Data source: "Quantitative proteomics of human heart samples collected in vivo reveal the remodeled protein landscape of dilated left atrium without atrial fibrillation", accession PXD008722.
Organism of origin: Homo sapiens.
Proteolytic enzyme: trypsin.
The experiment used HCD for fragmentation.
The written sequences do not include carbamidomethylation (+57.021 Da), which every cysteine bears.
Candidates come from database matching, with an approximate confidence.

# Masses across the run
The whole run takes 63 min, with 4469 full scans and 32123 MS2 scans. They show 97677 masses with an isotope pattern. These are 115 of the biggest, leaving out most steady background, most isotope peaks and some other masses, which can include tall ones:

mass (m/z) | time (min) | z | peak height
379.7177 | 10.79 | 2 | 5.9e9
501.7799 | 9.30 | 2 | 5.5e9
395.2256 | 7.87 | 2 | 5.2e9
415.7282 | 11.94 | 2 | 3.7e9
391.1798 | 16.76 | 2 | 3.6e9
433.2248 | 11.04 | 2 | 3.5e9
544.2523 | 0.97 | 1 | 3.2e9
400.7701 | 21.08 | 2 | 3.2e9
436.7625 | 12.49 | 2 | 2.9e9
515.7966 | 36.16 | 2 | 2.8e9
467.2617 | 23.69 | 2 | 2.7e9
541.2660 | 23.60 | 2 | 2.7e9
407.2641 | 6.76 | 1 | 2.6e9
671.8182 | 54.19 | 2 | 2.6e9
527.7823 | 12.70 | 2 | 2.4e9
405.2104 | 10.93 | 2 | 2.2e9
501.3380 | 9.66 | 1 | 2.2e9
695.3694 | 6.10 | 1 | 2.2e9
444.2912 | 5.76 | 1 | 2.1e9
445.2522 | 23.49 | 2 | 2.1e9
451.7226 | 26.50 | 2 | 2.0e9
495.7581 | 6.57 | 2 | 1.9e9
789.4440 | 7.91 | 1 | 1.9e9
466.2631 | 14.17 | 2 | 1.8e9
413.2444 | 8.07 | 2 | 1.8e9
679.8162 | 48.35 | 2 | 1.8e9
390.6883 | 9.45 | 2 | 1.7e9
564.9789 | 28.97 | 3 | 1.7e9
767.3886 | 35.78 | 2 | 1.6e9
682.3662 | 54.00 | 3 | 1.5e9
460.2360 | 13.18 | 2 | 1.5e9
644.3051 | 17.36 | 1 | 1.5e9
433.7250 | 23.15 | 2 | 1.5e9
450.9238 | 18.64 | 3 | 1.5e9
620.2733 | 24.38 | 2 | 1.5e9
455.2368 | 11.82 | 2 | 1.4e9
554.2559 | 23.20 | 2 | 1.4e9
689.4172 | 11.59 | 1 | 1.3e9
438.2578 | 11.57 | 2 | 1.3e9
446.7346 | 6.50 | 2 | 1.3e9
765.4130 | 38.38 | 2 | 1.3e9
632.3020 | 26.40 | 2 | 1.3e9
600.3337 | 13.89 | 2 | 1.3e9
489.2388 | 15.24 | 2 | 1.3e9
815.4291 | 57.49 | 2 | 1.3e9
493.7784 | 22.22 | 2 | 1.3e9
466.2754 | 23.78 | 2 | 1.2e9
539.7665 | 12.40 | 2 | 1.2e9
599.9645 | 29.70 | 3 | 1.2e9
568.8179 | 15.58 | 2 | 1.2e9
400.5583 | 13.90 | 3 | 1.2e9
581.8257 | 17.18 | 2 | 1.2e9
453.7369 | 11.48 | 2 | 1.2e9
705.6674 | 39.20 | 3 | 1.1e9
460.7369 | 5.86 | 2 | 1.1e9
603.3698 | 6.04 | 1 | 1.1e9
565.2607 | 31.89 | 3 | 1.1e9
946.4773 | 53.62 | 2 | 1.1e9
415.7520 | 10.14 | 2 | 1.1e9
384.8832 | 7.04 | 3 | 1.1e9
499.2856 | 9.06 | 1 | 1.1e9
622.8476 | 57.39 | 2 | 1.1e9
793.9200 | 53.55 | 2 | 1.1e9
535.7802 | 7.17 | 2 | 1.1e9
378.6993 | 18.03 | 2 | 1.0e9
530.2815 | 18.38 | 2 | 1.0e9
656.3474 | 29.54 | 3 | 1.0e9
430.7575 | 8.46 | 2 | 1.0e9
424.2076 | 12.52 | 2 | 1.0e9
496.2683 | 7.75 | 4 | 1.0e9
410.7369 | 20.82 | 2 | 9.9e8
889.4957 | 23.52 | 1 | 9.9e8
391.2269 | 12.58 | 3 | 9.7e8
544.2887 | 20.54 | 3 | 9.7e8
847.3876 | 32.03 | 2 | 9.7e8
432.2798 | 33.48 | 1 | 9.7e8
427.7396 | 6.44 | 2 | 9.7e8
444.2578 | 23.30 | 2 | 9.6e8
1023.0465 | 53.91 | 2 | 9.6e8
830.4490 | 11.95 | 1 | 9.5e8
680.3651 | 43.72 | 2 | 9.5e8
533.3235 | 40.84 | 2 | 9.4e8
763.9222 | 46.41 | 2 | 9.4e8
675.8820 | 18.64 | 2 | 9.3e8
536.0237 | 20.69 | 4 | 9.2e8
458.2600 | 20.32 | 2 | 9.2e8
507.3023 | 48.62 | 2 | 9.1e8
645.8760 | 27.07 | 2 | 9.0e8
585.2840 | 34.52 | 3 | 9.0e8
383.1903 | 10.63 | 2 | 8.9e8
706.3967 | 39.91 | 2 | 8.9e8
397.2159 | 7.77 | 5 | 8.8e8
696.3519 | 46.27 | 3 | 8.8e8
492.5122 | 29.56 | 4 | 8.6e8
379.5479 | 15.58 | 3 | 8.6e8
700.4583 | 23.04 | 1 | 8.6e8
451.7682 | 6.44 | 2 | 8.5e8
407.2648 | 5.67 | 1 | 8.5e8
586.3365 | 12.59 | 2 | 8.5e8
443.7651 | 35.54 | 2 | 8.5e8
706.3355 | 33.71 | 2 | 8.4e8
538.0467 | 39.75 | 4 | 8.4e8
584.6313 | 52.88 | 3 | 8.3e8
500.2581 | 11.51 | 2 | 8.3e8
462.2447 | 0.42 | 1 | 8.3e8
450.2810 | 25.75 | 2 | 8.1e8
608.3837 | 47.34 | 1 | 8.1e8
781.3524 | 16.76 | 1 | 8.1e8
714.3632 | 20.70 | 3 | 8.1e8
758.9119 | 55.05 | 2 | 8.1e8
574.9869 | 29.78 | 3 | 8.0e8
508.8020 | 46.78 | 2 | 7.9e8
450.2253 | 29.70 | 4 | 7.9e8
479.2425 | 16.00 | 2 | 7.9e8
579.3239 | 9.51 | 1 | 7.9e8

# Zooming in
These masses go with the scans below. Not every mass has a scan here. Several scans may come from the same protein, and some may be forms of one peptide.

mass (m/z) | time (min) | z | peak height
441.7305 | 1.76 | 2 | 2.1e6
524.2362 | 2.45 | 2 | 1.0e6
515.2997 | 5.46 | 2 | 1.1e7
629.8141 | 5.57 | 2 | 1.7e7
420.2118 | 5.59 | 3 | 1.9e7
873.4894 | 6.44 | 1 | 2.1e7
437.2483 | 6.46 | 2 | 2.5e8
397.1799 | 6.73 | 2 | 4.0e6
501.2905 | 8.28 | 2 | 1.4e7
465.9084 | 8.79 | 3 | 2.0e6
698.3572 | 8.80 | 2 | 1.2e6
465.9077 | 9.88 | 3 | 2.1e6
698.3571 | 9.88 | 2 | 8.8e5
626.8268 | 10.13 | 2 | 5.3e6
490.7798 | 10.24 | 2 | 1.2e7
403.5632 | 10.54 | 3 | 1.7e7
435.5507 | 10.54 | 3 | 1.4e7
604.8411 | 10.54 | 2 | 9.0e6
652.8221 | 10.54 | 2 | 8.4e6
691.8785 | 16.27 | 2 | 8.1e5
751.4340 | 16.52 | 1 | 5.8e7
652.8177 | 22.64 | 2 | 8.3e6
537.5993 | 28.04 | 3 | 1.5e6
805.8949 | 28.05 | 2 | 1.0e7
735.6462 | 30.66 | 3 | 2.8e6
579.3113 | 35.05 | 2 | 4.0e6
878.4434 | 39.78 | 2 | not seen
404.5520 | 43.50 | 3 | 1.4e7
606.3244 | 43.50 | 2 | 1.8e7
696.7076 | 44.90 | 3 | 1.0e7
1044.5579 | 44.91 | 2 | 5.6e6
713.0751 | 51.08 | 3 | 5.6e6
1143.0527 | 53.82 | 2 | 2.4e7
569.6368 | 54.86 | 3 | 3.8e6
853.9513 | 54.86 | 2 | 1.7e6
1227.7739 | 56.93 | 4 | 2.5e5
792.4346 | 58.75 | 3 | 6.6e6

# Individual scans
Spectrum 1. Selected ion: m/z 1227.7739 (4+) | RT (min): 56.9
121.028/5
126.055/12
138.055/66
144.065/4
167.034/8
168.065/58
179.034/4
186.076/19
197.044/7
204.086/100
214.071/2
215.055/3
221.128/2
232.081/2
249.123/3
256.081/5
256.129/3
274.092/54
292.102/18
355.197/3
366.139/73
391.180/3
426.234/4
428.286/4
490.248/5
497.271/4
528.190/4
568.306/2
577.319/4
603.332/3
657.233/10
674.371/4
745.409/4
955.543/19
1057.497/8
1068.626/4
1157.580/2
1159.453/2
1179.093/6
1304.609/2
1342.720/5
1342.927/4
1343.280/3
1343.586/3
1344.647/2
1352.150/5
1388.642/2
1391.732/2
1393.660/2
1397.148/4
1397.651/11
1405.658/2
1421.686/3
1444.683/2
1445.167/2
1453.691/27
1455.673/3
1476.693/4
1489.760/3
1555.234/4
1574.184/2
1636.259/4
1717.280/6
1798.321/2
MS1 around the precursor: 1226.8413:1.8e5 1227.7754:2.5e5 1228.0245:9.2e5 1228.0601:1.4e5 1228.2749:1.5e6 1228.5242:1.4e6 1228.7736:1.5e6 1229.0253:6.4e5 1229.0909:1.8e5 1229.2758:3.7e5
Fragment assignments: no ion series assigned
Possible sequences: no confident match

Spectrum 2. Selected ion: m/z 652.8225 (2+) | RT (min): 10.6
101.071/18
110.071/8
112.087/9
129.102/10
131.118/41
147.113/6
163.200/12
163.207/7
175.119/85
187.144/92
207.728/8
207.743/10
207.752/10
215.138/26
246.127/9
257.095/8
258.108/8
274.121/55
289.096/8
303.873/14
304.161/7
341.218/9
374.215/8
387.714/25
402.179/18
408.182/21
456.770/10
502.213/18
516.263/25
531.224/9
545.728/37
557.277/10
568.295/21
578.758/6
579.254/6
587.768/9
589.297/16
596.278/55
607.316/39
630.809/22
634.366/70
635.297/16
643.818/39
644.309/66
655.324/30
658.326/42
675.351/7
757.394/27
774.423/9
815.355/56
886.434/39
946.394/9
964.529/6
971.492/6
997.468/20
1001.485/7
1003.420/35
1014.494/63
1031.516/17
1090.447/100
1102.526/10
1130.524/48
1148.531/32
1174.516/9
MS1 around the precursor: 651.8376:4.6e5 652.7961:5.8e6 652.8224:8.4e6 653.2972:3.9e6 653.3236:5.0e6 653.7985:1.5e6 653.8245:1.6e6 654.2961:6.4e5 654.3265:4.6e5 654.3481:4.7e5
Fragment assignments: 101.071 = imm(Q), 112.087 = imm(R-NH3), 175.119 = y1, 246.127 = a2, 258.108 = internal-QE, 274.121 = b2, 289.096 = internal-CQ, 304.161 = y2, 387.714 = y6++, 402.179 = b3, 516.263 = y8++, 531.224 = b4, 557.277 = y4-NH3, 587.768 = y9-NH3++, 596.278 = y9++, 643.818 = parent-H2O++, 644.309 = parent-NH3++, 658.326 = y5-NH3, 675.351 = y5, 757.394 = y6-NH3, 774.423 = y6, 886.434 = y7-NH3, 1001.485 = b8, 1014.494 = y8-NH3, 1031.516 = y8, 1102.526 = a9, 1130.524 = b9, 1174.516 = y9-NH3
Possible sequences:
* LCQEVTNRER [confident, 99%]
Protein: FYVE and coiled-coil domain-containing protein 1 (FYCO1, Q9BQS8)
Looks chimeric with: TLSGMCSGHQAR, 2+, precursor 652.80. Ions: 215.138 = b2, 374.215 = y3, 568.295 = y5, 655.324 = y6, 815.355 = y7, 946.394 = y8, 1003.420 = y9, 1090.447 = y10

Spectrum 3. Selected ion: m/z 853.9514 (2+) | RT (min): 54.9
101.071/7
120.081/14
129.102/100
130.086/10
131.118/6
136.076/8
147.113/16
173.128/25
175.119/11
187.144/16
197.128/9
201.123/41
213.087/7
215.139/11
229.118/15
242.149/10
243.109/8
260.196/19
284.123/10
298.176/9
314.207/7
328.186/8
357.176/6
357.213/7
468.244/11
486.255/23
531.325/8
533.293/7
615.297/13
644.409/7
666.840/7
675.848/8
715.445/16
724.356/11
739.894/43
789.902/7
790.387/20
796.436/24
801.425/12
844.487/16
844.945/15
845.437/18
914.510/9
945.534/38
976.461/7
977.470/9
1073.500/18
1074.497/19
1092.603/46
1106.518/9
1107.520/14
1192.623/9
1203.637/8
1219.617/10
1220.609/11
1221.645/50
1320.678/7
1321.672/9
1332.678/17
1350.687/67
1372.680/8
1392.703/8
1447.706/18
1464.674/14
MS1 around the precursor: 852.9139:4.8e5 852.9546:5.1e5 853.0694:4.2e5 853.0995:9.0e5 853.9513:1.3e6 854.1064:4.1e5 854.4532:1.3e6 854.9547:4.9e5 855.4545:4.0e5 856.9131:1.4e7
Fragment assignments: 120.081 = imm(F), 129.102 = y1-H2O, 130.086 = y1-NH3, 147.113 = y1, 201.123 = a2, 229.118 = b2, 260.196 = y2, 357.213 = b3, 468.244 = b4-H2O, 486.255 = b4, 531.325 = y4, 615.297 = b5, 644.409 = y5, 666.840 = b11++, 675.848 = y11++, 715.445 = y6, 724.356 = b12++, 739.894 = y12++, 796.436 = y13++, 844.487 = y7, 844.945 = parent-H2O++, 845.437 = parent-NH3++, 945.534 = y8, 1092.603 = y9, 1203.637 = y10-H2O, 1221.645 = y10, 1332.678 = b11, 1350.687 = y11, 1447.706 = b12
Possible sequences:
* DLKEEFTEALRDLK [confident, 99%]
Protein: Tripeptidyl-peptidase 2 (TPP2, P29144)

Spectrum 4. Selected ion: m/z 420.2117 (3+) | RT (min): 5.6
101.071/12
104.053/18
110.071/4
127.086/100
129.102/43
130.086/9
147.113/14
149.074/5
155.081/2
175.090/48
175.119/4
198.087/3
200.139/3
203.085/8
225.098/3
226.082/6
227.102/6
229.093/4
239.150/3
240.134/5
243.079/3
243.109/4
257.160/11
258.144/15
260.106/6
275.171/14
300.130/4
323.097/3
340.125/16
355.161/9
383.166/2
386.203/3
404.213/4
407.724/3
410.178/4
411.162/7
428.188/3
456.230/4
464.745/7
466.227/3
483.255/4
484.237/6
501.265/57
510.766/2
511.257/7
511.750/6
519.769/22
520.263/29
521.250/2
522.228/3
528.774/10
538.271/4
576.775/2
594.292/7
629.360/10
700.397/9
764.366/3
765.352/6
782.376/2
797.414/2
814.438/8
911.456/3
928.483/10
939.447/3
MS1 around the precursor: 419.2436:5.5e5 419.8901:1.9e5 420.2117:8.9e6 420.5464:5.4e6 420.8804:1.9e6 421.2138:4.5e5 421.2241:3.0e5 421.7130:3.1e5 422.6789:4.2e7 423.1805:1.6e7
Fragment assignments: 101.071 = imm(Q), 104.053 = imm(M), 129.102 = y1-H2O, 130.086 = y1-NH3, 147.113 = y1, 175.090 = a2, 200.139 = internal-AK, 203.085 = b2, 227.102 = internal-PE, 229.093 = internal-NN, 243.109 = internal-QN, 257.160 = y2-H2O, 258.144 = y2-NH3, 260.106 = internal-MQ, 275.171 = y2, 300.130 = internal-NNA, 355.161 = internal-PEQ, 386.203 = y3-H2O, 404.213 = y3, 407.724 = y7++, 428.188 = internal-QNNA, 456.230 = y8-NH3++, 464.745 = y8++, 483.255 = y4-H2O, 484.237 = y4-NH3, 501.265 = y4, 519.769 = y9-H2O++, 520.263 = y9-NH3++, 528.774 = y9++, 594.292 = y10++, 629.360 = y5, 700.397 = y6, 797.414 = y7-NH3, 814.438 = y7, 911.456 = y8-NH3, 928.483 = y8
Possible sequences:
* AMQNNAKPEQK [confident, 99%]
Protein: Proteasomal ubiquitin receptor ADRM1 (ADRM1, Q16186)

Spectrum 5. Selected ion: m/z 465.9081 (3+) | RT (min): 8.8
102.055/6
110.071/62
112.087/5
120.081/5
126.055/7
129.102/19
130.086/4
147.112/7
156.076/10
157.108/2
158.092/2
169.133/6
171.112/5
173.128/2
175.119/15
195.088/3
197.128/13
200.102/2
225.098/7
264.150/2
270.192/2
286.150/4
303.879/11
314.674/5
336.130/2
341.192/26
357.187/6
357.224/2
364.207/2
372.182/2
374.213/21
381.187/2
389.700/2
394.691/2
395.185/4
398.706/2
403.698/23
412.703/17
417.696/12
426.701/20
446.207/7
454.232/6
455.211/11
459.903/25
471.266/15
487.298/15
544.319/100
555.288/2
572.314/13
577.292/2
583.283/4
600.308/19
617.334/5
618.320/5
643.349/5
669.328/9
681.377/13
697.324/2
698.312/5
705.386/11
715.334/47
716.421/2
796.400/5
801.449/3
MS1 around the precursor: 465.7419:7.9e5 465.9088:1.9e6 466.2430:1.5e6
Fragment assignments: 102.055 = imm(E), 110.071 = imm(H), 112.087 = imm(R-NH3), 157.108 = y1-H2O, 158.092 = y1-NH3, 171.112 = internal-GI, 175.119 = y1, 195.088 = internal-HG, 200.102 = internal-AQ, 264.150 = y5-NH3++, 270.192 = b2, 286.150 = y2-NH3, 341.192 = y6++, 357.187 = y3-NH3, 357.224 = b3, 374.213 = y3, 398.706 = y7++, 417.696 = b7-H2O++, 426.701 = b7++, 446.207 = b8-H2O++, 455.211 = b8++, 459.903 = parent-H2O+++, 471.266 = b4, 487.298 = y4, 544.319 = y5, 572.314 = a5, 583.283 = b5-NH3, 600.308 = b5, 681.377 = y6, 697.324 = b6-H2O, 698.312 = b6-NH3, 715.334 = b6, 796.400 = y7
Possible sequences:
* RLSNEN(deam)HGIAQR [confident, 99%]
Protein: Inter-alpha-trypsin inhibitor heavy chain H2 (ITIH2, P19823)

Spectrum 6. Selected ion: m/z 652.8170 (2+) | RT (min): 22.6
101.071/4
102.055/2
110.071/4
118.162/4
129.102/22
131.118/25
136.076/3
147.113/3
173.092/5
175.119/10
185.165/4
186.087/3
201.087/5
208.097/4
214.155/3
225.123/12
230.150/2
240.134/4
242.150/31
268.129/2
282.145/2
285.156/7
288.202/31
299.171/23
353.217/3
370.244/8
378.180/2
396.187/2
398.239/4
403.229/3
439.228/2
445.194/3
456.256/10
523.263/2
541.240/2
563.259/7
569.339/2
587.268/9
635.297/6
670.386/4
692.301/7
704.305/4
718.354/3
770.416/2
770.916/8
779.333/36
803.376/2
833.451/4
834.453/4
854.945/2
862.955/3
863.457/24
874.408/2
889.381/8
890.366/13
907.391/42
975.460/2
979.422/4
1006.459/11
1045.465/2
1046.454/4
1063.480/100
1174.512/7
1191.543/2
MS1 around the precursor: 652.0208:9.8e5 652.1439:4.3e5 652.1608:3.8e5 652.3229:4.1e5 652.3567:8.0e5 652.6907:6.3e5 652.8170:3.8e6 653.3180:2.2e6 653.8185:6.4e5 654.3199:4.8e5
Fragment assignments: 101.071 = imm(Q), 102.055 = imm(E), 175.119 = y1, 186.087 = internal-QG, 214.155 = a2, 225.123 = b2-NH3, 242.150 = b2, 282.145 = b3-NH3, 285.156 = internal-QGV, 288.202 = y2, 299.171 = b3, 370.244 = a4, 398.239 = b4, 403.229 = y3, 445.194 = y7-H2O++, 563.259 = y4, 587.268 = y10-H2O++, 692.301 = y5, 779.333 = y6, 889.381 = y7-H2O, 890.366 = y7-NH3, 907.391 = y7, 1006.459 = y8, 1045.465 = y9-H2O, 1046.454 = y9-NH3, 1063.480 = y9, 1174.512 = y10-NH3, 1191.543 = y10
Possible sequences:
* LQGVQSECDLR [confident, 99%]
Protein: EMILIN-3 (EMILIN3, Q9NT22)

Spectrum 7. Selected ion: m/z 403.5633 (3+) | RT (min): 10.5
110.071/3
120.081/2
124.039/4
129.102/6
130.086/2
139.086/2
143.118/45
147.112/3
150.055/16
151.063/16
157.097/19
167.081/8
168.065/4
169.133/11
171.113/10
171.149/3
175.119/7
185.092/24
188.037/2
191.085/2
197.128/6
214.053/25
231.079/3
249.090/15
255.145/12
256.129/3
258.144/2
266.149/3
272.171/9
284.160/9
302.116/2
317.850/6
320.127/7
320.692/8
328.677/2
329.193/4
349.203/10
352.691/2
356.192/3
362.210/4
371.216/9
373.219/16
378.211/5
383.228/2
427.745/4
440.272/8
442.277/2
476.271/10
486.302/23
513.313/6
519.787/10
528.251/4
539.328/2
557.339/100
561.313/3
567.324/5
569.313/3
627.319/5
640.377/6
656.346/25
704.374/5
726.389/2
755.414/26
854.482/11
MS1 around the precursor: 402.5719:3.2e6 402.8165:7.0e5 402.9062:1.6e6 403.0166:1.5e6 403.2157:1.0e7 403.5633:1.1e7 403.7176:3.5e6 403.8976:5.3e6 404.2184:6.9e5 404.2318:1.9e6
Fragment assignments: 110.071 = imm(H), 129.102 = y1-H2O, 130.086 = y1-NH3, 143.118 = a2, 147.112 = y1, 171.113 = b2, 258.144 = b3, 266.149 = internal-SPV-H2O, 284.160 = internal-SPV, 317.850 = y8+++, 328.677 = y5++, 378.211 = y6++, 383.228 = internal-SPVV, 427.745 = y7++, 440.272 = y3, 476.271 = y8++, 519.787 = y9++, 567.324 = y10-H2O++, 569.313 = y4, 656.346 = y5, 755.414 = y6, 854.482 = y7
Possible sequences:
* GISPVVSEHRK [confident, 99%]
Protein: Ataxin-2 (ATXN2, Q99700)
Looks chimeric with: TM(ox)AITPR, 2+, precursor 403.22. Ions: 175.119 = y1, 249.090 = b2, 272.171 = y2, 320.127 = b3, 373.219 = y3, 486.302 = y4, 557.339 = y5, 704.374 = y6

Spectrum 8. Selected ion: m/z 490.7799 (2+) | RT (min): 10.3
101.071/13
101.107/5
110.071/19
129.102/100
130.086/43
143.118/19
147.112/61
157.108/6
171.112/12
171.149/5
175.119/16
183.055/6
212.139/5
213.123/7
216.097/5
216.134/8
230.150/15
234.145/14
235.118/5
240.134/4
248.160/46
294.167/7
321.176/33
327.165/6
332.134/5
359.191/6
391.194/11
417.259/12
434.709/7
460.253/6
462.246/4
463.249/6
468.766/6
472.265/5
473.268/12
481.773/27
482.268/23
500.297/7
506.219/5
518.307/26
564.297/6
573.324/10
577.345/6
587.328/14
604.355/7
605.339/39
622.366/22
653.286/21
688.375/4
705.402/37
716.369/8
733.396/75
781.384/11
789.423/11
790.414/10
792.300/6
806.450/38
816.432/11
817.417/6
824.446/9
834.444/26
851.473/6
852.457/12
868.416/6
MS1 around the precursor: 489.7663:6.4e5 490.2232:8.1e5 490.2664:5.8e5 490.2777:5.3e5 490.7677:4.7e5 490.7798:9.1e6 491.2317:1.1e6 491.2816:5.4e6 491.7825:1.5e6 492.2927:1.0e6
Fragment assignments: 101.071 = imm(Q), 101.107 = imm(K), 129.102 = y1-H2O, 130.086 = y1-NH3, 147.112 = y1, 216.097 = internal-SQ, 230.150 = y2-H2O, 248.160 = y2, 294.167 = b5-H2O++, 359.191 = y3-NH3, 417.259 = b3, 463.249 = y4, 481.773 = parent-H2O++, 482.268 = parent-NH3++, 500.297 = b4-H2O, 518.307 = b4, 564.297 = y5, 577.345 = a5, 587.328 = b5-H2O, 605.339 = b5, 705.402 = a6, 716.369 = b6-NH3, 733.396 = b6, 806.450 = a7, 816.432 = b7-H2O, 817.417 = b7-NH3, 824.446 = y7, 834.444 = b7
Possible sequences:
* RFLTSQTK [confident, 99%]
Protein: Leucine-rich repeat-containing protein 47 (LRRC47, Q8N1G4)

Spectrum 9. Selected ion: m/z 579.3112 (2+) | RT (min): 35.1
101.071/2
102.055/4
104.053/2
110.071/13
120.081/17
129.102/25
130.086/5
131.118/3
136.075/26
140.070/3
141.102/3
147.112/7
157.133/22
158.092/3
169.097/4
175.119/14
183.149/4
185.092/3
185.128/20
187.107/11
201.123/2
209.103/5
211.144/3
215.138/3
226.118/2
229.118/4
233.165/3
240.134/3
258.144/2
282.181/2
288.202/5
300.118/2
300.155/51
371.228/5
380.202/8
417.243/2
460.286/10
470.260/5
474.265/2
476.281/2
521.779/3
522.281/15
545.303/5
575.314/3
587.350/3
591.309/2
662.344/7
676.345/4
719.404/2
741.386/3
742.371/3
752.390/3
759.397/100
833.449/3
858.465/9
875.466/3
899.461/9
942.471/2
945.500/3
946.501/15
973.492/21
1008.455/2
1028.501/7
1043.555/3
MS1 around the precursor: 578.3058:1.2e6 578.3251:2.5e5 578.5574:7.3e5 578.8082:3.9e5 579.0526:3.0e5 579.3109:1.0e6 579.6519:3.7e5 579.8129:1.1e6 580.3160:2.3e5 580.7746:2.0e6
Fragment assignments: 157.133 = a2, 158.092 = y1-NH3, 175.119 = y1, 185.092 = internal-PS, 185.128 = b2, 201.123 = internal-LD-CO, 215.138 = internal-IT, 229.118 = internal-LD, 300.118 = internal-PSD, 300.155 = b3, 380.202 = y7++, 460.286 = y4, 575.314 = y5, 662.344 = y6, 741.386 = y7-H2O, 742.371 = y7-NH3, 759.397 = y7, 858.465 = y8, 973.492 = y9
Possible sequences:
* ALDVPSDITAR [confident, 99%]
Protein: Growth factor receptor-bound protein 14 (GRB14, Q14449)

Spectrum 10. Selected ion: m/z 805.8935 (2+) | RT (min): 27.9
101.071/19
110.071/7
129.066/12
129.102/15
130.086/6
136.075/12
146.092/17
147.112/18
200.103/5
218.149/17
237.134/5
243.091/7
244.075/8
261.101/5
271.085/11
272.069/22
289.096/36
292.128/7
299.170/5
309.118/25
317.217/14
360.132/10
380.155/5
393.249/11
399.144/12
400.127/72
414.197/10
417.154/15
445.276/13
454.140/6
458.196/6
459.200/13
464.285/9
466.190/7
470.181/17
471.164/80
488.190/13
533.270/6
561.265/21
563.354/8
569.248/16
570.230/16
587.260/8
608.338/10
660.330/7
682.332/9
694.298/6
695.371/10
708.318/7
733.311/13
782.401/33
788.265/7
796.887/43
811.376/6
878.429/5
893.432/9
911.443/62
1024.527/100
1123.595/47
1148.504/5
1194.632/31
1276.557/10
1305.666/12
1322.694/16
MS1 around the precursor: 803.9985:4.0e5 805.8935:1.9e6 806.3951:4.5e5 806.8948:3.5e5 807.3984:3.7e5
Fragment assignments: 101.071 = a1, 129.102 = y1-H2O, 130.086 = y1-NH3, 136.075 = imm(Y), 147.112 = y1, 200.103 = internal-QA, 218.149 = y2, 261.101 = a2, 271.085 = b2-H2O, 272.069 = b2-NH3, 289.096 = b2, 292.128 = internal-YQ, 299.170 = internal-QAV, 317.217 = y3, 360.132 = internal-CQA, 399.144 = b3-H2O, 400.127 = b3-NH3, 417.154 = b3, 445.276 = y4, 459.200 = internal-CQAV, 466.190 = internal-SSYQ, 470.181 = b4-H2O, 471.164 = b4-NH3, 488.190 = b4, 569.248 = b5-H2O, 570.230 = b5-NH3, 587.260 = b5, 608.338 = y5, 682.332 = b6-H2O, 695.371 = y6, 782.401 = y7, 796.887 = parent-H2O++, 811.376 = b7-H2O, 893.432 = y8-H2O, 911.443 = y8, 1024.527 = y9, 1123.595 = y10, 1148.504 = b10-H2O, 1194.632 = y11, 1276.557 = b11-H2O, 1305.666 = y12-NH3, 1322.694 = y12
Possible sequences:
* QCQAVIESSYQVAK [confident, 99%]
Protein: Carnitine O-palmitoyltransferase 1, muscle isoform (CPT1B, Q92523)

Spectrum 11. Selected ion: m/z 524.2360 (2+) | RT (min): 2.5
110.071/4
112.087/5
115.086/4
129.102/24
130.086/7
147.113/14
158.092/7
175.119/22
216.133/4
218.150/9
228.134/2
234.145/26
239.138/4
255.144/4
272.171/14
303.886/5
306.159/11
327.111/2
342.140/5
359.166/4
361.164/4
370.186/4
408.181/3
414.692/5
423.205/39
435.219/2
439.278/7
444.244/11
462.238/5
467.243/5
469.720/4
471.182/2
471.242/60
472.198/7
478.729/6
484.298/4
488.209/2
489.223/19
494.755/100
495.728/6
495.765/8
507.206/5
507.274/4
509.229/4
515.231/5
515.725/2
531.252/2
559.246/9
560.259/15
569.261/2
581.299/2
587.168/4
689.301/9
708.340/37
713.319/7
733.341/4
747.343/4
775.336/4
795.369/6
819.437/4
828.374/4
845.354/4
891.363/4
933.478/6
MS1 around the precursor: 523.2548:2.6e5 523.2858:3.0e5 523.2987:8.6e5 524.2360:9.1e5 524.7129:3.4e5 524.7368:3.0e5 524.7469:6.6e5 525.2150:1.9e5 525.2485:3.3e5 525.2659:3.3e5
Fragment assignments: 112.087 = imm(R-NH3), 158.092 = y1-NH3, 175.119 = y1, 342.140 = b3-NH3, 359.166 = b3, 414.692 = y7-NH3++, 423.205 = y7++, 471.182 = b4-NH3, 472.198 = y4-NH3, 488.209 = b4, 489.223 = y4, 515.231 = parent-H2O++, 515.725 = parent-NH3++, 531.252 = a5, 559.246 = b5, 560.259 = y5, 689.301 = y6, 713.319 = b7, 828.374 = y7-NH3
Possible sequences:
* SDREAPGCR [confident, 99%]
Protein: Vacuolar protein sorting-associated protein 11 homolog (VPS11, Q9H270)

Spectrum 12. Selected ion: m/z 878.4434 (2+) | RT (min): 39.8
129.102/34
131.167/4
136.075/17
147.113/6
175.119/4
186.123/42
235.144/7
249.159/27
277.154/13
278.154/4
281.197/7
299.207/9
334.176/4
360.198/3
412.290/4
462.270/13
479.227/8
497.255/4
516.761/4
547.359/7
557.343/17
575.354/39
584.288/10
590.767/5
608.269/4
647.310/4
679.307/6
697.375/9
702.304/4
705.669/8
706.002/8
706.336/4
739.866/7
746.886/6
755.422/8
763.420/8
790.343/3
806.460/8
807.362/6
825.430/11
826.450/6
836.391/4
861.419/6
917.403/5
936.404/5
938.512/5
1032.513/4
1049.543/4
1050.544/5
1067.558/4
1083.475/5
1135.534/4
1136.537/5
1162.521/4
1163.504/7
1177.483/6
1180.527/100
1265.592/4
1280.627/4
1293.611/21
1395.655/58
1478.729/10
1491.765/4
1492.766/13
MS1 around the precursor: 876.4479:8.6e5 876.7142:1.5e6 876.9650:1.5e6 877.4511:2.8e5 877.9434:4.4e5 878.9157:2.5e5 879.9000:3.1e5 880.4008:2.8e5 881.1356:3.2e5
Fragment assignments: 129.102 = y1-H2O, 136.075 = imm(Y), 147.113 = y1, 186.123 = internal-GK, 249.159 = a2, 277.154 = b2, 278.154 = y2, 299.207 = internal-IGK, 334.176 = b3, 412.290 = internal-IGKL, 462.270 = b4, 479.227 = y4, 547.359 = a5, 557.343 = b5-H2O, 575.354 = b5, 590.767 = y10++, 608.269 = y5, 647.310 = y11++, 679.307 = y6, 702.304 = internal-PFEQAE, 739.866 = y13++, 790.343 = y7-NH3, 807.362 = y7, 936.404 = y8, 1083.475 = y9, 1162.521 = y10-H2O, 1163.504 = y10-NH3, 1180.527 = y10, 1293.611 = y11, 1478.729 = y13
Possible sequences:
* YIGKLPFEQAESNMK picked at isotope +1 [confident, 99%]
Protein: Vacuolar protein sorting-associated protein 11 homolog (VPS11, Q9H270)

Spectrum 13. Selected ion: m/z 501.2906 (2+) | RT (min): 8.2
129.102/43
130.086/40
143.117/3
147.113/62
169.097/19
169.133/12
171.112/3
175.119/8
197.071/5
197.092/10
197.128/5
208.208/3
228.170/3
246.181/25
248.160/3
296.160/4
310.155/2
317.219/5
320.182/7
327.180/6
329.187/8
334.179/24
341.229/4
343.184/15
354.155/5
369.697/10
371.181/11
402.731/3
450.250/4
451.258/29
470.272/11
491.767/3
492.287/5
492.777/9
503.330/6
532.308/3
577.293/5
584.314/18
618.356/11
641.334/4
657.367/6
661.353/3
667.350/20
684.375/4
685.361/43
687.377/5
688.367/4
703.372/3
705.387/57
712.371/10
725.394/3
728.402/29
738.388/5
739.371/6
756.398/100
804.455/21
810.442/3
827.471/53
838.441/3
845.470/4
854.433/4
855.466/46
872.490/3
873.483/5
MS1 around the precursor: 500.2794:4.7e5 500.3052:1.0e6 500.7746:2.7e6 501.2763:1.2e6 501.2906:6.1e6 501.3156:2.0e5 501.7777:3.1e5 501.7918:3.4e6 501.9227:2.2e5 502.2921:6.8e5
Fragment assignments: 129.102 = y1-H2O, 130.086 = y1-NH3, 143.117 = internal-AV-CO, 147.113 = y1, 171.112 = internal-AV, 228.170 = y2-H2O, 246.181 = y2, 317.219 = y3, 334.179 = b6-H2O++, 341.229 = b3, 343.184 = b6++, 369.697 = b7-H2O++, 470.272 = b4, 492.287 = parent-H2O++, 492.777 = parent-NH3++, 532.308 = y5, 584.314 = b5, 657.367 = a6, 661.353 = y6, 667.350 = b6-H2O, 685.361 = b6, 728.402 = a7, 738.388 = b7-H2O, 739.371 = b7-NH3, 756.398 = b7, 827.471 = a8, 838.441 = b8-NH3, 845.470 = y8, 855.466 = b8
Possible sequences:
* RALENTAVK [confident, 99%]
Protein: Tripeptidyl-peptidase 2 (TPP2, P29144)
Looks chimeric with: TPVSDRVTK, 2+, precursor 501.78. Ions: 248.160 = y2, 503.330 = y4, 618.356 = y5, 705.387 = y6, 804.455 = y7

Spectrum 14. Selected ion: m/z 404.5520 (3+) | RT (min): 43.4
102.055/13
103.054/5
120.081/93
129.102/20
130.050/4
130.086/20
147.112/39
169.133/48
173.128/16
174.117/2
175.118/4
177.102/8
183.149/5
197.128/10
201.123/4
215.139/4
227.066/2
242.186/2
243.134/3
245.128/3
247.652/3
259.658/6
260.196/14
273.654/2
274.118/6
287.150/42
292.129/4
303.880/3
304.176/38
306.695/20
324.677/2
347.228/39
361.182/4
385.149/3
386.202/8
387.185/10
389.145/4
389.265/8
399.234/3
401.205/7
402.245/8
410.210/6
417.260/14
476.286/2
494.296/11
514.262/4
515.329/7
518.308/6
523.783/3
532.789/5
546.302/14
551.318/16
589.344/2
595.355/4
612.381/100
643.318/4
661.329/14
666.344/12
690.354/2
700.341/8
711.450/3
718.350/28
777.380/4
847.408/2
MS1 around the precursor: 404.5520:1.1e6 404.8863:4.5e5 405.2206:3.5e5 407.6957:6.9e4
Fragment assignments: 102.055 = imm(E), 120.081 = imm(F), 129.102 = y1-H2O, 130.086 = y1-NH3, 147.112 = y1, 173.128 = internal-SL-CO, 174.117 = y3++, 201.123 = internal-SL, 215.139 = internal-IE-CO, 242.186 = y2-H2O, 243.134 = internal-IE, 247.652 = y4++, 260.196 = y2, 273.654 = b4++, 274.118 = internal-GFS-H2O, 287.150 = b2-NH3, 292.129 = internal-GFS, 304.176 = b2, 347.228 = y3, 389.265 = a3, 399.234 = internal-RIE, 417.260 = b3, 476.286 = y4-H2O, 494.296 = y4, 514.262 = internal-RIED, 518.308 = a4, 523.783 = y9-H2O++, 532.789 = y9++, 546.302 = b4, 551.318 = y5, 643.318 = b5-H2O, 661.329 = b5, 666.344 = y6, 690.354 = a6, 700.341 = b6-H2O, 718.350 = b6, 777.380 = y7-H2O, 847.408 = b7-H2O
Possible sequences:
* FRIEDGFSLK [confident, 99%]
Protein: Antithrombin-III (SERPINC1, P01008)

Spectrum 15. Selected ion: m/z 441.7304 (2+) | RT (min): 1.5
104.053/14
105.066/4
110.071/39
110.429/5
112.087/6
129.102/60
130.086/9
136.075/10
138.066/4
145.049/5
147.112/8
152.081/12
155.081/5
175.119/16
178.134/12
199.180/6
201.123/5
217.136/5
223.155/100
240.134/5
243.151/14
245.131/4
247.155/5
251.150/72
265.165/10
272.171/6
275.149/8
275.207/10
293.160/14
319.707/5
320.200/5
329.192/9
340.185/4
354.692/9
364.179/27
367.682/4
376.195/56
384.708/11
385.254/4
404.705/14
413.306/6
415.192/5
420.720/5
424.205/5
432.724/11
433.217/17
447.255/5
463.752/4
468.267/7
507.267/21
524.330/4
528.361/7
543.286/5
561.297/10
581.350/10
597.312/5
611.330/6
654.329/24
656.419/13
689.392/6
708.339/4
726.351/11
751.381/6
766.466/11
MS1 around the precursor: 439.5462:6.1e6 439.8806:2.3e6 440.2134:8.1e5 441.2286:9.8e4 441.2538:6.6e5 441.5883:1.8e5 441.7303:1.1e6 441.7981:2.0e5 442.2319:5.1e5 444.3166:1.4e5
Fragment assignments: 112.087 = imm(R-NH3), 175.119 = y1, 243.151 = y4++, 272.171 = y2, 329.192 = y3, 376.195 = y7-NH3++, 384.708 = y7++, 404.705 = y8-NH3++, 432.724 = parent-H2O++, 433.217 = parent-NH3++, 468.267 = y4-NH3, 597.312 = y5-NH3, 654.329 = y6-NH3, 708.339 = b8, 751.381 = y7-NH3
Possible sequences:
* GGPGERGPR [confident, 98%]
Protein: Collagen alpha-1(VI) chain (COL6A1, P12109)

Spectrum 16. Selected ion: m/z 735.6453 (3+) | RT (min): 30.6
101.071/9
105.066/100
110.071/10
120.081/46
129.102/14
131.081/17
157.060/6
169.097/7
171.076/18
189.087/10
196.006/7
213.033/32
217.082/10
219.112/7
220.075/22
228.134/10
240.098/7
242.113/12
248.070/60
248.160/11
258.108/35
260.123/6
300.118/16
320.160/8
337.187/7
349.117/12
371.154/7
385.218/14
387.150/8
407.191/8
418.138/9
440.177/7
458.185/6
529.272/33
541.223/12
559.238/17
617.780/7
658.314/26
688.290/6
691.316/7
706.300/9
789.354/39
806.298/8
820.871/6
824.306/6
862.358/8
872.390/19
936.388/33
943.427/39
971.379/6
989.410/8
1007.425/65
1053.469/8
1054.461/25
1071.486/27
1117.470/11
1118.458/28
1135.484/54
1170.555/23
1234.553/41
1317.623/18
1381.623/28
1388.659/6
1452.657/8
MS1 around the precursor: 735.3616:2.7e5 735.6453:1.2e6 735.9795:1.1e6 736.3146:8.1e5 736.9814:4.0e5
Fragment assignments: 101.071 = imm(Q), 110.071 = imm(H), 120.081 = imm(F), 129.102 = y1-H2O, 171.076 = internal-TS-H2O, 189.087 = internal-TS, 217.082 = internal-SE, 219.112 = internal-AF, 220.075 = a2, 228.134 = internal-VQ, 242.113 = internal-STA-H2O, 248.070 = b2, 248.160 = y2, 260.123 = internal-STA, 320.160 = internal-TAF, 349.117 = b3, 385.218 = y3, 407.191 = internal-STAF, 418.138 = b4-H2O, 529.272 = y5, 559.238 = y10-H2O++, 617.780 = y11++, 658.314 = y6, 691.316 = y12++, 789.354 = y7, 806.298 = b8-H2O, 820.871 = y15++, 824.306 = b8, 872.390 = y8-CH4SO, 936.388 = y8, 943.427 = y9-CH4SO, 971.379 = b9, 989.410 = y9-H2O, 1007.425 = y9, 1071.486 = y10-CH4SO, 1117.470 = y10-H2O, 1118.458 = y10-NH3, 1135.484 = y10, 1170.555 = y11-CH4SO, 1234.553 = y11, 1317.623 = y12-CH4SO, 1381.623 = y12, 1388.659 = y13-CH4SO, 1452.657 = y13
Possible sequences:
* SCTSESTAFVQAM(ox)MEGSHTK [probable, 95%]
Protein: Carnitine O-palmitoyltransferase 1, muscle isoform (CPT1B, Q92523)

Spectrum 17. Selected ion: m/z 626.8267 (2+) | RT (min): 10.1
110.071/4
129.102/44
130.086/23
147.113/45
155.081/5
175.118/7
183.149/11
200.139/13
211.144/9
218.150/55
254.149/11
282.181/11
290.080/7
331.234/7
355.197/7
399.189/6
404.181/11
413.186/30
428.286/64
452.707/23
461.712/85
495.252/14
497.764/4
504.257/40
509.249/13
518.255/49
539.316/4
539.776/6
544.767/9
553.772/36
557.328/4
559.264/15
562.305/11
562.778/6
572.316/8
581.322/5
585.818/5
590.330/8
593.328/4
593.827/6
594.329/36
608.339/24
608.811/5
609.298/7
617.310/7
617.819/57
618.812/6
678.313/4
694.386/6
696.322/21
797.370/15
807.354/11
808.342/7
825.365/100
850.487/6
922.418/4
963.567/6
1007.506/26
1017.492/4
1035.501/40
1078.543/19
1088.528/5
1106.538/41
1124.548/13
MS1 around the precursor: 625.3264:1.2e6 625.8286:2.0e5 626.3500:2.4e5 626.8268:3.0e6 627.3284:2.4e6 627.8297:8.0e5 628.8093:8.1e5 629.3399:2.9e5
Fragment assignments: 110.071 = imm(H), 129.102 = y1-H2O, 130.086 = y1-NH3, 147.113 = y1, 183.149 = internal-PL-CO, 200.139 = y2-H2O, 211.144 = internal-PL, 218.150 = y2, 282.181 = internal-PLA, 290.080 = b2, 331.234 = y3, 404.181 = b6-H2O++, 413.186 = b6++, 428.286 = y4, 452.707 = b7-H2O++, 461.712 = b7++, 509.249 = b8-H2O++, 518.255 = b8++, 539.316 = y5-H2O, 544.767 = b9-H2O++, 553.772 = b9++, 557.328 = y5, 559.264 = b4, 562.305 = y9++, 617.819 = parent-H2O++, 678.313 = b5-H2O, 694.386 = y6, 696.322 = b5, 797.370 = a6, 807.354 = b6-H2O, 808.342 = b6-NH3, 825.365 = b6, 850.487 = y7, 922.418 = b7, 963.567 = y8, 1007.506 = a8, 1017.492 = b8-H2O, 1035.501 = b8, 1078.543 = a9, 1088.528 = b9-H2O, 1106.538 = b9
Possible sequences:
* ECIRHEPLAK [confident, 99%]
Protein: Calcium-binding protein 39 (CAB39, Q9Y376) (or a close relative)

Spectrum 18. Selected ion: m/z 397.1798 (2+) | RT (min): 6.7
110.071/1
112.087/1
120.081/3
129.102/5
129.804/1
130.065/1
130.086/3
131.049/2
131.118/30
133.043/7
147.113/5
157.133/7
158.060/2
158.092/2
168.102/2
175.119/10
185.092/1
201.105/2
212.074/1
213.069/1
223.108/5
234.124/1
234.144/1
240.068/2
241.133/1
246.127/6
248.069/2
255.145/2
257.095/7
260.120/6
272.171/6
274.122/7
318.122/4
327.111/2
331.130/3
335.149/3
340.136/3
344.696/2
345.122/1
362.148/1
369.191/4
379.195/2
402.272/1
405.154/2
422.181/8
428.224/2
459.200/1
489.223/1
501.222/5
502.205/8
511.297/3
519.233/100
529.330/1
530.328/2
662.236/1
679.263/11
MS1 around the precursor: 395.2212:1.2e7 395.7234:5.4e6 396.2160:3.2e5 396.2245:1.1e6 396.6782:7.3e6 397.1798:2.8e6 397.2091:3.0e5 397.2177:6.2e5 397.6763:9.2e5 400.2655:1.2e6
Fragment assignments: no ion series assigned
Possible sequences: no confident match

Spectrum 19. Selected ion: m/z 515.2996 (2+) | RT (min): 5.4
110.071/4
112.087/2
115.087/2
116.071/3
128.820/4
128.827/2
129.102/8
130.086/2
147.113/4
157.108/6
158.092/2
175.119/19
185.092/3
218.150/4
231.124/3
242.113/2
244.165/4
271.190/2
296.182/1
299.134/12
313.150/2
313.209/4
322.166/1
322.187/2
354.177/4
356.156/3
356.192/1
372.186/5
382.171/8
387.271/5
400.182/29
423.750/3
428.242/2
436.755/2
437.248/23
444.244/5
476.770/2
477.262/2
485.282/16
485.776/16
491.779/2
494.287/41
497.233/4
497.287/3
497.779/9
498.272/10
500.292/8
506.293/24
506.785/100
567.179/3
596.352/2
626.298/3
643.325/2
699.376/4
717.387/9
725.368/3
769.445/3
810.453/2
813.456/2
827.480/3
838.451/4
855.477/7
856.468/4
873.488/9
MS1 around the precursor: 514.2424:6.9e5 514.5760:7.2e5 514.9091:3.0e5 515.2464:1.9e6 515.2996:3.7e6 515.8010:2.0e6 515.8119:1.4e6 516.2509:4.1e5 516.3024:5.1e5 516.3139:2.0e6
Fragment assignments: 112.087 = imm(R-NH3), 157.108 = y1-H2O, 158.092 = y1-NH3, 175.119 = y1, 296.182 = b2-NH3, 313.209 = b2, 322.166 = b5++, 387.271 = y3, 428.242 = b7++, 437.248 = y7++, 506.293 = parent-H2O++, 506.785 = parent-NH3++, 626.298 = b5-NH3, 643.325 = b5, 699.376 = y6-H2O, 717.387 = y6, 725.368 = b6-NH3, 827.480 = a7, 838.451 = b7-NH3, 855.477 = b7, 856.468 = y7-NH3, 873.488 = y7
Possible sequences:
* RRSNEVLR [probable, 95%]
Protein: Aspartyl/asparaginyl beta-hydroxylase (ASPH, Q12797)

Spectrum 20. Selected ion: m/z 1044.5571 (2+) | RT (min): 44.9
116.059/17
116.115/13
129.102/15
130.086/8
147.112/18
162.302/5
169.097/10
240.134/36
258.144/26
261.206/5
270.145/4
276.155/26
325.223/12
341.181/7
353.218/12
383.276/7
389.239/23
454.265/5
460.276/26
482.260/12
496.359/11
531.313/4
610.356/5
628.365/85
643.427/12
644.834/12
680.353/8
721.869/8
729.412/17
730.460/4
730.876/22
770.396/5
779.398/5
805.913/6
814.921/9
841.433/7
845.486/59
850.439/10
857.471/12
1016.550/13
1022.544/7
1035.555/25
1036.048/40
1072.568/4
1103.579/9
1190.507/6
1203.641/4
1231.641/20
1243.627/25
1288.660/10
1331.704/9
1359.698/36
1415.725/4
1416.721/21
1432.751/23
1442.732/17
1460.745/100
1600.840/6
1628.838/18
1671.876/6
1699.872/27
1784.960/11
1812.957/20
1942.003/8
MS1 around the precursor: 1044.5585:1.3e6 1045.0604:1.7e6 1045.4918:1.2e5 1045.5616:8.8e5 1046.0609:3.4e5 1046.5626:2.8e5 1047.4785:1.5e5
Fragment assignments: 129.102 = y1-H2O, 130.086 = y1-NH3, 147.112 = y1, 169.097 = internal-PA, 240.134 = internal-PAA, 258.144 = y2-H2O, 270.145 = internal-ATP, 276.155 = y2, 341.181 = internal-ATPA, 353.218 = internal-PAAI, 383.276 = b3, 389.239 = y3, 460.276 = y4, 482.260 = internal-PAAIE, 496.359 = b4, 531.313 = y5, 610.356 = y6-H2O, 628.365 = y6, 643.427 = b5, 644.834 = b12++, 680.353 = b13++, 721.869 = b14-H2O++, 729.412 = y7, 730.460 = b6, 730.876 = b14++, 770.396 = b15-H2O++, 779.398 = b15++, 805.913 = b16-H2O++, 814.921 = b16++, 841.433 = b17-H2O++, 845.486 = b7, 850.439 = b17++, 857.471 = y9, 1016.550 = b9, 1035.555 = parent-H2O++, 1036.048 = parent-NH3++, 1072.568 = y11, 1103.579 = b10, 1203.641 = a11, 1231.641 = b11, 1243.627 = y13, 1288.660 = b12, 1331.704 = a13, 1359.698 = b13, 1432.751 = a14, 1442.732 = b14-H2O, 1460.745 = b14, 1600.840 = a16, 1628.838 = b16, 1671.876 = a17, 1699.872 = b17, 1784.960 = a18, 1812.957 = b18, 1942.003 = b19
Possible sequences:
* RLLLFSDGNSQGATPAAIEK [confident, 99%]
Protein: Collagen alpha-1(VI) chain (COL6A1, P12109)

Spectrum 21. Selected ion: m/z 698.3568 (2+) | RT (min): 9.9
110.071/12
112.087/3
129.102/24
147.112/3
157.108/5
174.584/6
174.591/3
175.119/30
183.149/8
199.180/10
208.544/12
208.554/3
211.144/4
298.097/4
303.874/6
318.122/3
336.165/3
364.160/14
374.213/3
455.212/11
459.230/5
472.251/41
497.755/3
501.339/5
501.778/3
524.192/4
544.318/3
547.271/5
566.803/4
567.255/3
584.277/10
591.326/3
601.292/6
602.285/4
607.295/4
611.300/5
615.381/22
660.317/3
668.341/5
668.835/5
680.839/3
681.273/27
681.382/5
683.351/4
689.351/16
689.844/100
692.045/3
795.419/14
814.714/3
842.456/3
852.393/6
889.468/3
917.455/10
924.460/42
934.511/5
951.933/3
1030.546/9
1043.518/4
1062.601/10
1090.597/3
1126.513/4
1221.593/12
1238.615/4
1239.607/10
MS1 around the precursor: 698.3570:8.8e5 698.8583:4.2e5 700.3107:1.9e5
Same neutral mass as scan 5, at another charge. A modification may sit on another residue here, which would move the fragments between the two sites. The peaks in common include scan 5's b8++, y1, y3, y5 and y6.
Fragment assignments: 110.071 = imm(H), 112.087 = imm(R-NH3), 157.108 = y1-H2O, 175.119 = y1, 374.213 = y3, 455.212 = b8++, 472.251 = b4, 544.318 = y5, 547.271 = b10++, 601.292 = b5, 611.300 = b11++, 681.382 = y6, 689.351 = parent-H2O++, 689.844 = parent-NH3++, 795.419 = y7, 852.393 = b7, 924.460 = y8, 1126.513 = y10, 1221.593 = b11, 1239.607 = y11
Possible sequences:
* RLSN(deam)ENHGIAQR [confident, 99%]
Protein: Inter-alpha-trypsin inhibitor heavy chain H2 (ITIH2, P19823)

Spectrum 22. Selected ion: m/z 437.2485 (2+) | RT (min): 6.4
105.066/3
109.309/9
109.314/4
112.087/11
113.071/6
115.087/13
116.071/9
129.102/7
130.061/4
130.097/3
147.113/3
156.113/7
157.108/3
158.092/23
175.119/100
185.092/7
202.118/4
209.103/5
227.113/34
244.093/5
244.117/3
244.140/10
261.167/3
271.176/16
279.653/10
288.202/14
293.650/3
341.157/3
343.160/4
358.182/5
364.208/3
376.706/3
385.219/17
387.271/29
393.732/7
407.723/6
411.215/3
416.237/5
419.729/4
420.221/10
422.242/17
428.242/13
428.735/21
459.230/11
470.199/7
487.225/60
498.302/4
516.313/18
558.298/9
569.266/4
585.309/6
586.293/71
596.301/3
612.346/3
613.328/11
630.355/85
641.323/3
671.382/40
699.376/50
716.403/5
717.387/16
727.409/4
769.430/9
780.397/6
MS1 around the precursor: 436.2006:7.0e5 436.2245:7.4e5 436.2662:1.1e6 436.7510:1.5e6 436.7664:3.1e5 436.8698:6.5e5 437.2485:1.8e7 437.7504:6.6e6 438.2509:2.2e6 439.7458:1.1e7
Fragment assignments: 112.087 = imm(R-NH3), 157.108 = y1-H2O, 158.092 = y1-NH3, 175.119 = y1, 227.113 = b2-NH3, 244.093 = internal-NE, 244.117 = b4++, 244.140 = b2, 271.176 = y2-NH3, 288.202 = y2, 293.650 = b5++, 341.157 = b3-NH3, 343.160 = internal-NEV, 358.182 = b3, 385.219 = y6-NH3++, 387.271 = y3, 393.732 = y6++, 428.242 = parent-H2O++, 428.735 = parent-NH3++, 459.230 = a4, 470.199 = b4-NH3, 487.225 = b4, 498.302 = y4-H2O, 516.313 = y4, 558.298 = a5, 569.266 = b5-NH3, 586.293 = b5, 612.346 = y5-H2O, 613.328 = y5-NH3, 630.355 = y5, 671.382 = a6, 699.376 = b6, 769.430 = y6-NH3
Possible sequences:
* SRNEVLR [probable, 85%]

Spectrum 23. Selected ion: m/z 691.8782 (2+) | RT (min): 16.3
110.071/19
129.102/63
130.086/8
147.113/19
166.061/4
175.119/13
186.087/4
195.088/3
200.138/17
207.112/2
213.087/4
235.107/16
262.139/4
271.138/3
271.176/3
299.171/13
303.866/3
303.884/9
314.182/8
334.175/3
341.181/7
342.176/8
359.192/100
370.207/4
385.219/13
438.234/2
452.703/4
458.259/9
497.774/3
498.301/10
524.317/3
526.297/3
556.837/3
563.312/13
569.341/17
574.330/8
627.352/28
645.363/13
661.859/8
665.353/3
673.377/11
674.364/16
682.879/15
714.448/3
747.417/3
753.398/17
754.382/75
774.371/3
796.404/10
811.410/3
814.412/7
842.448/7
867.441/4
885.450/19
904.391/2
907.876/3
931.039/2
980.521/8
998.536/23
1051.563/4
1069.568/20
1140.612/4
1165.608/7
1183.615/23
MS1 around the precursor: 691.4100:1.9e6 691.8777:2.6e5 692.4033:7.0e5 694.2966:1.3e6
Fragment assignments: 110.071 = imm(H), 175.119 = y1, 200.138 = b2, 299.171 = internal-NAL, 314.182 = b3, 370.207 = internal-NALA, 385.219 = b4, 498.301 = b5, 569.341 = b6, 682.879 = parent-H2O++, 796.404 = y7-H2O, 814.412 = y7, 867.441 = y8-H2O, 885.450 = y8, 980.521 = y9-H2O, 998.536 = y9, 1051.563 = y10-H2O, 1069.568 = y10, 1165.608 = y11-H2O, 1183.615 = y11
Possible sequences:
* AKNALAH(ox)ALQSSR [likely, 70%]
Protein: Myosin-2 (MYH2, Q9UKX2) (or a close relative), if the peptide is right

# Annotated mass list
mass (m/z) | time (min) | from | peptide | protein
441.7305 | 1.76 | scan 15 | GGPGERGPR | COL6A1
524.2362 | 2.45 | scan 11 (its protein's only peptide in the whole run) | SDREAPGCR | VPS11 (rests on one peptide)
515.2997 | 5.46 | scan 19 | RRSNEVLR | ASPH
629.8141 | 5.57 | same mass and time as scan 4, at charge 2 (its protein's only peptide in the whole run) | AMQNNAKPEQK | ADRM1 (rests on one peptide)
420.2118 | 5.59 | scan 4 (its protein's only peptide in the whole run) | AMQNNAKPEQK | ADRM1 (rests on one peptide)
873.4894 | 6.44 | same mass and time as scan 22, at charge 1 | SRNEVLR | -
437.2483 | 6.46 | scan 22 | SRNEVLR | -
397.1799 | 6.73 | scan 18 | unlabelled | -
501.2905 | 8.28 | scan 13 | RALENTAVK | TPP2
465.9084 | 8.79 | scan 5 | RLSNEN(deam)HGIAQR | ITIH2
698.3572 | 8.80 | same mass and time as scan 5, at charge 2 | RLSNEN(deam)HGIAQR | ITIH2
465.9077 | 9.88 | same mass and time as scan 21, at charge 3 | RLSN(deam)ENHGIAQR | ITIH2
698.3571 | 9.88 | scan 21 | RLSN(deam)ENHGIAQR | ITIH2
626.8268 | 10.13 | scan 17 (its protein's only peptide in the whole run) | ECIRHEPLAK | CAB39 (or a close relative) (rests on one peptide)
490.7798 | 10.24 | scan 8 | RFLTSQTK | LRRC47
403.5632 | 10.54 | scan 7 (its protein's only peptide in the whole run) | GISPVVSEHRK | ATXN2 (rests on one peptide)
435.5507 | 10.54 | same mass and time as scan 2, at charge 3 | LCQEVTNRER | FYCO1
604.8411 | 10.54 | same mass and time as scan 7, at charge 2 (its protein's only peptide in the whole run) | GISPVVSEHRK | ATXN2 (rests on one peptide)
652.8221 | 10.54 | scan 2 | LCQEVTNRER | FYCO1
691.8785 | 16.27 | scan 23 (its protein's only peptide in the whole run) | AKNALAH(ox)ALQSSR (uncertain) | MYH2 (or a close relative), if the peptide is right (rests on one peptide)
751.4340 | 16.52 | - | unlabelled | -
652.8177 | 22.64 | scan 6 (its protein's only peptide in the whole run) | LQGVQSECDLR | EMILIN3 (rests on one peptide)
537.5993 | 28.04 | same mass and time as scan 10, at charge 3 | QCQAVIESSYQVAK | CPT1B
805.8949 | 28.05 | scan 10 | QCQAVIESSYQVAK | CPT1B
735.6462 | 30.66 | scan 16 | SCTSESTAFVQAM(ox)MEGSHTK | CPT1B
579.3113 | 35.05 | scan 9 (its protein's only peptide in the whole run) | ALDVPSDITAR | GRB14 (rests on one peptide)
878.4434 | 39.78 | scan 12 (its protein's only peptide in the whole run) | YIGKLPFEQAESNMK picked at isotope +1 | VPS11 (rests on one peptide)
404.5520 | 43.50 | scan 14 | FRIEDGFSLK | SERPINC1
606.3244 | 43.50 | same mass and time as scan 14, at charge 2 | FRIEDGFSLK | SERPINC1
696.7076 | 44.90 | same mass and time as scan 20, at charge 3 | RLLLFSDGNSQGATPAAIEK | COL6A1
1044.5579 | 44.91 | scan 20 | RLLLFSDGNSQGATPAAIEK | COL6A1
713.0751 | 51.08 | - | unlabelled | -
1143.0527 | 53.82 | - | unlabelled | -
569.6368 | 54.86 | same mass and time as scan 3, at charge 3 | DLKEEFTEALRDLK | TPP2
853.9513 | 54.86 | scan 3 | DLKEEFTEALRDLK | TPP2
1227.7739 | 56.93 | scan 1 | unlabelled | -
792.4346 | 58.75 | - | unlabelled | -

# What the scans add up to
- Scans 3 and 13: 2 peptides of Tripeptidyl-peptidase 2 (TPP2, P29144). These scans cover residues 480-488 and 1016-1029 of its 1249 residues.
- Scans 10 and 16: 2 peptides of Carnitine O-palmitoyltransferase 1, muscle isoform (CPT1B, Q92523). These scans cover residues 525-538 and 607-626 of its 772 residues.
- Scans 11 and 12: 2 peptides of Vacuolar protein sorting-associated protein 11 homolog (VPS11, Q9H270). These scans cover residues 532-546 and 579-587 of its 941 residues.
- Scans 15 and 20: 2 peptides of Collagen alpha-1(VI) chain (COL6A1, P12109). These scans cover residues 425-433 and 938-957 of its 1028 residues.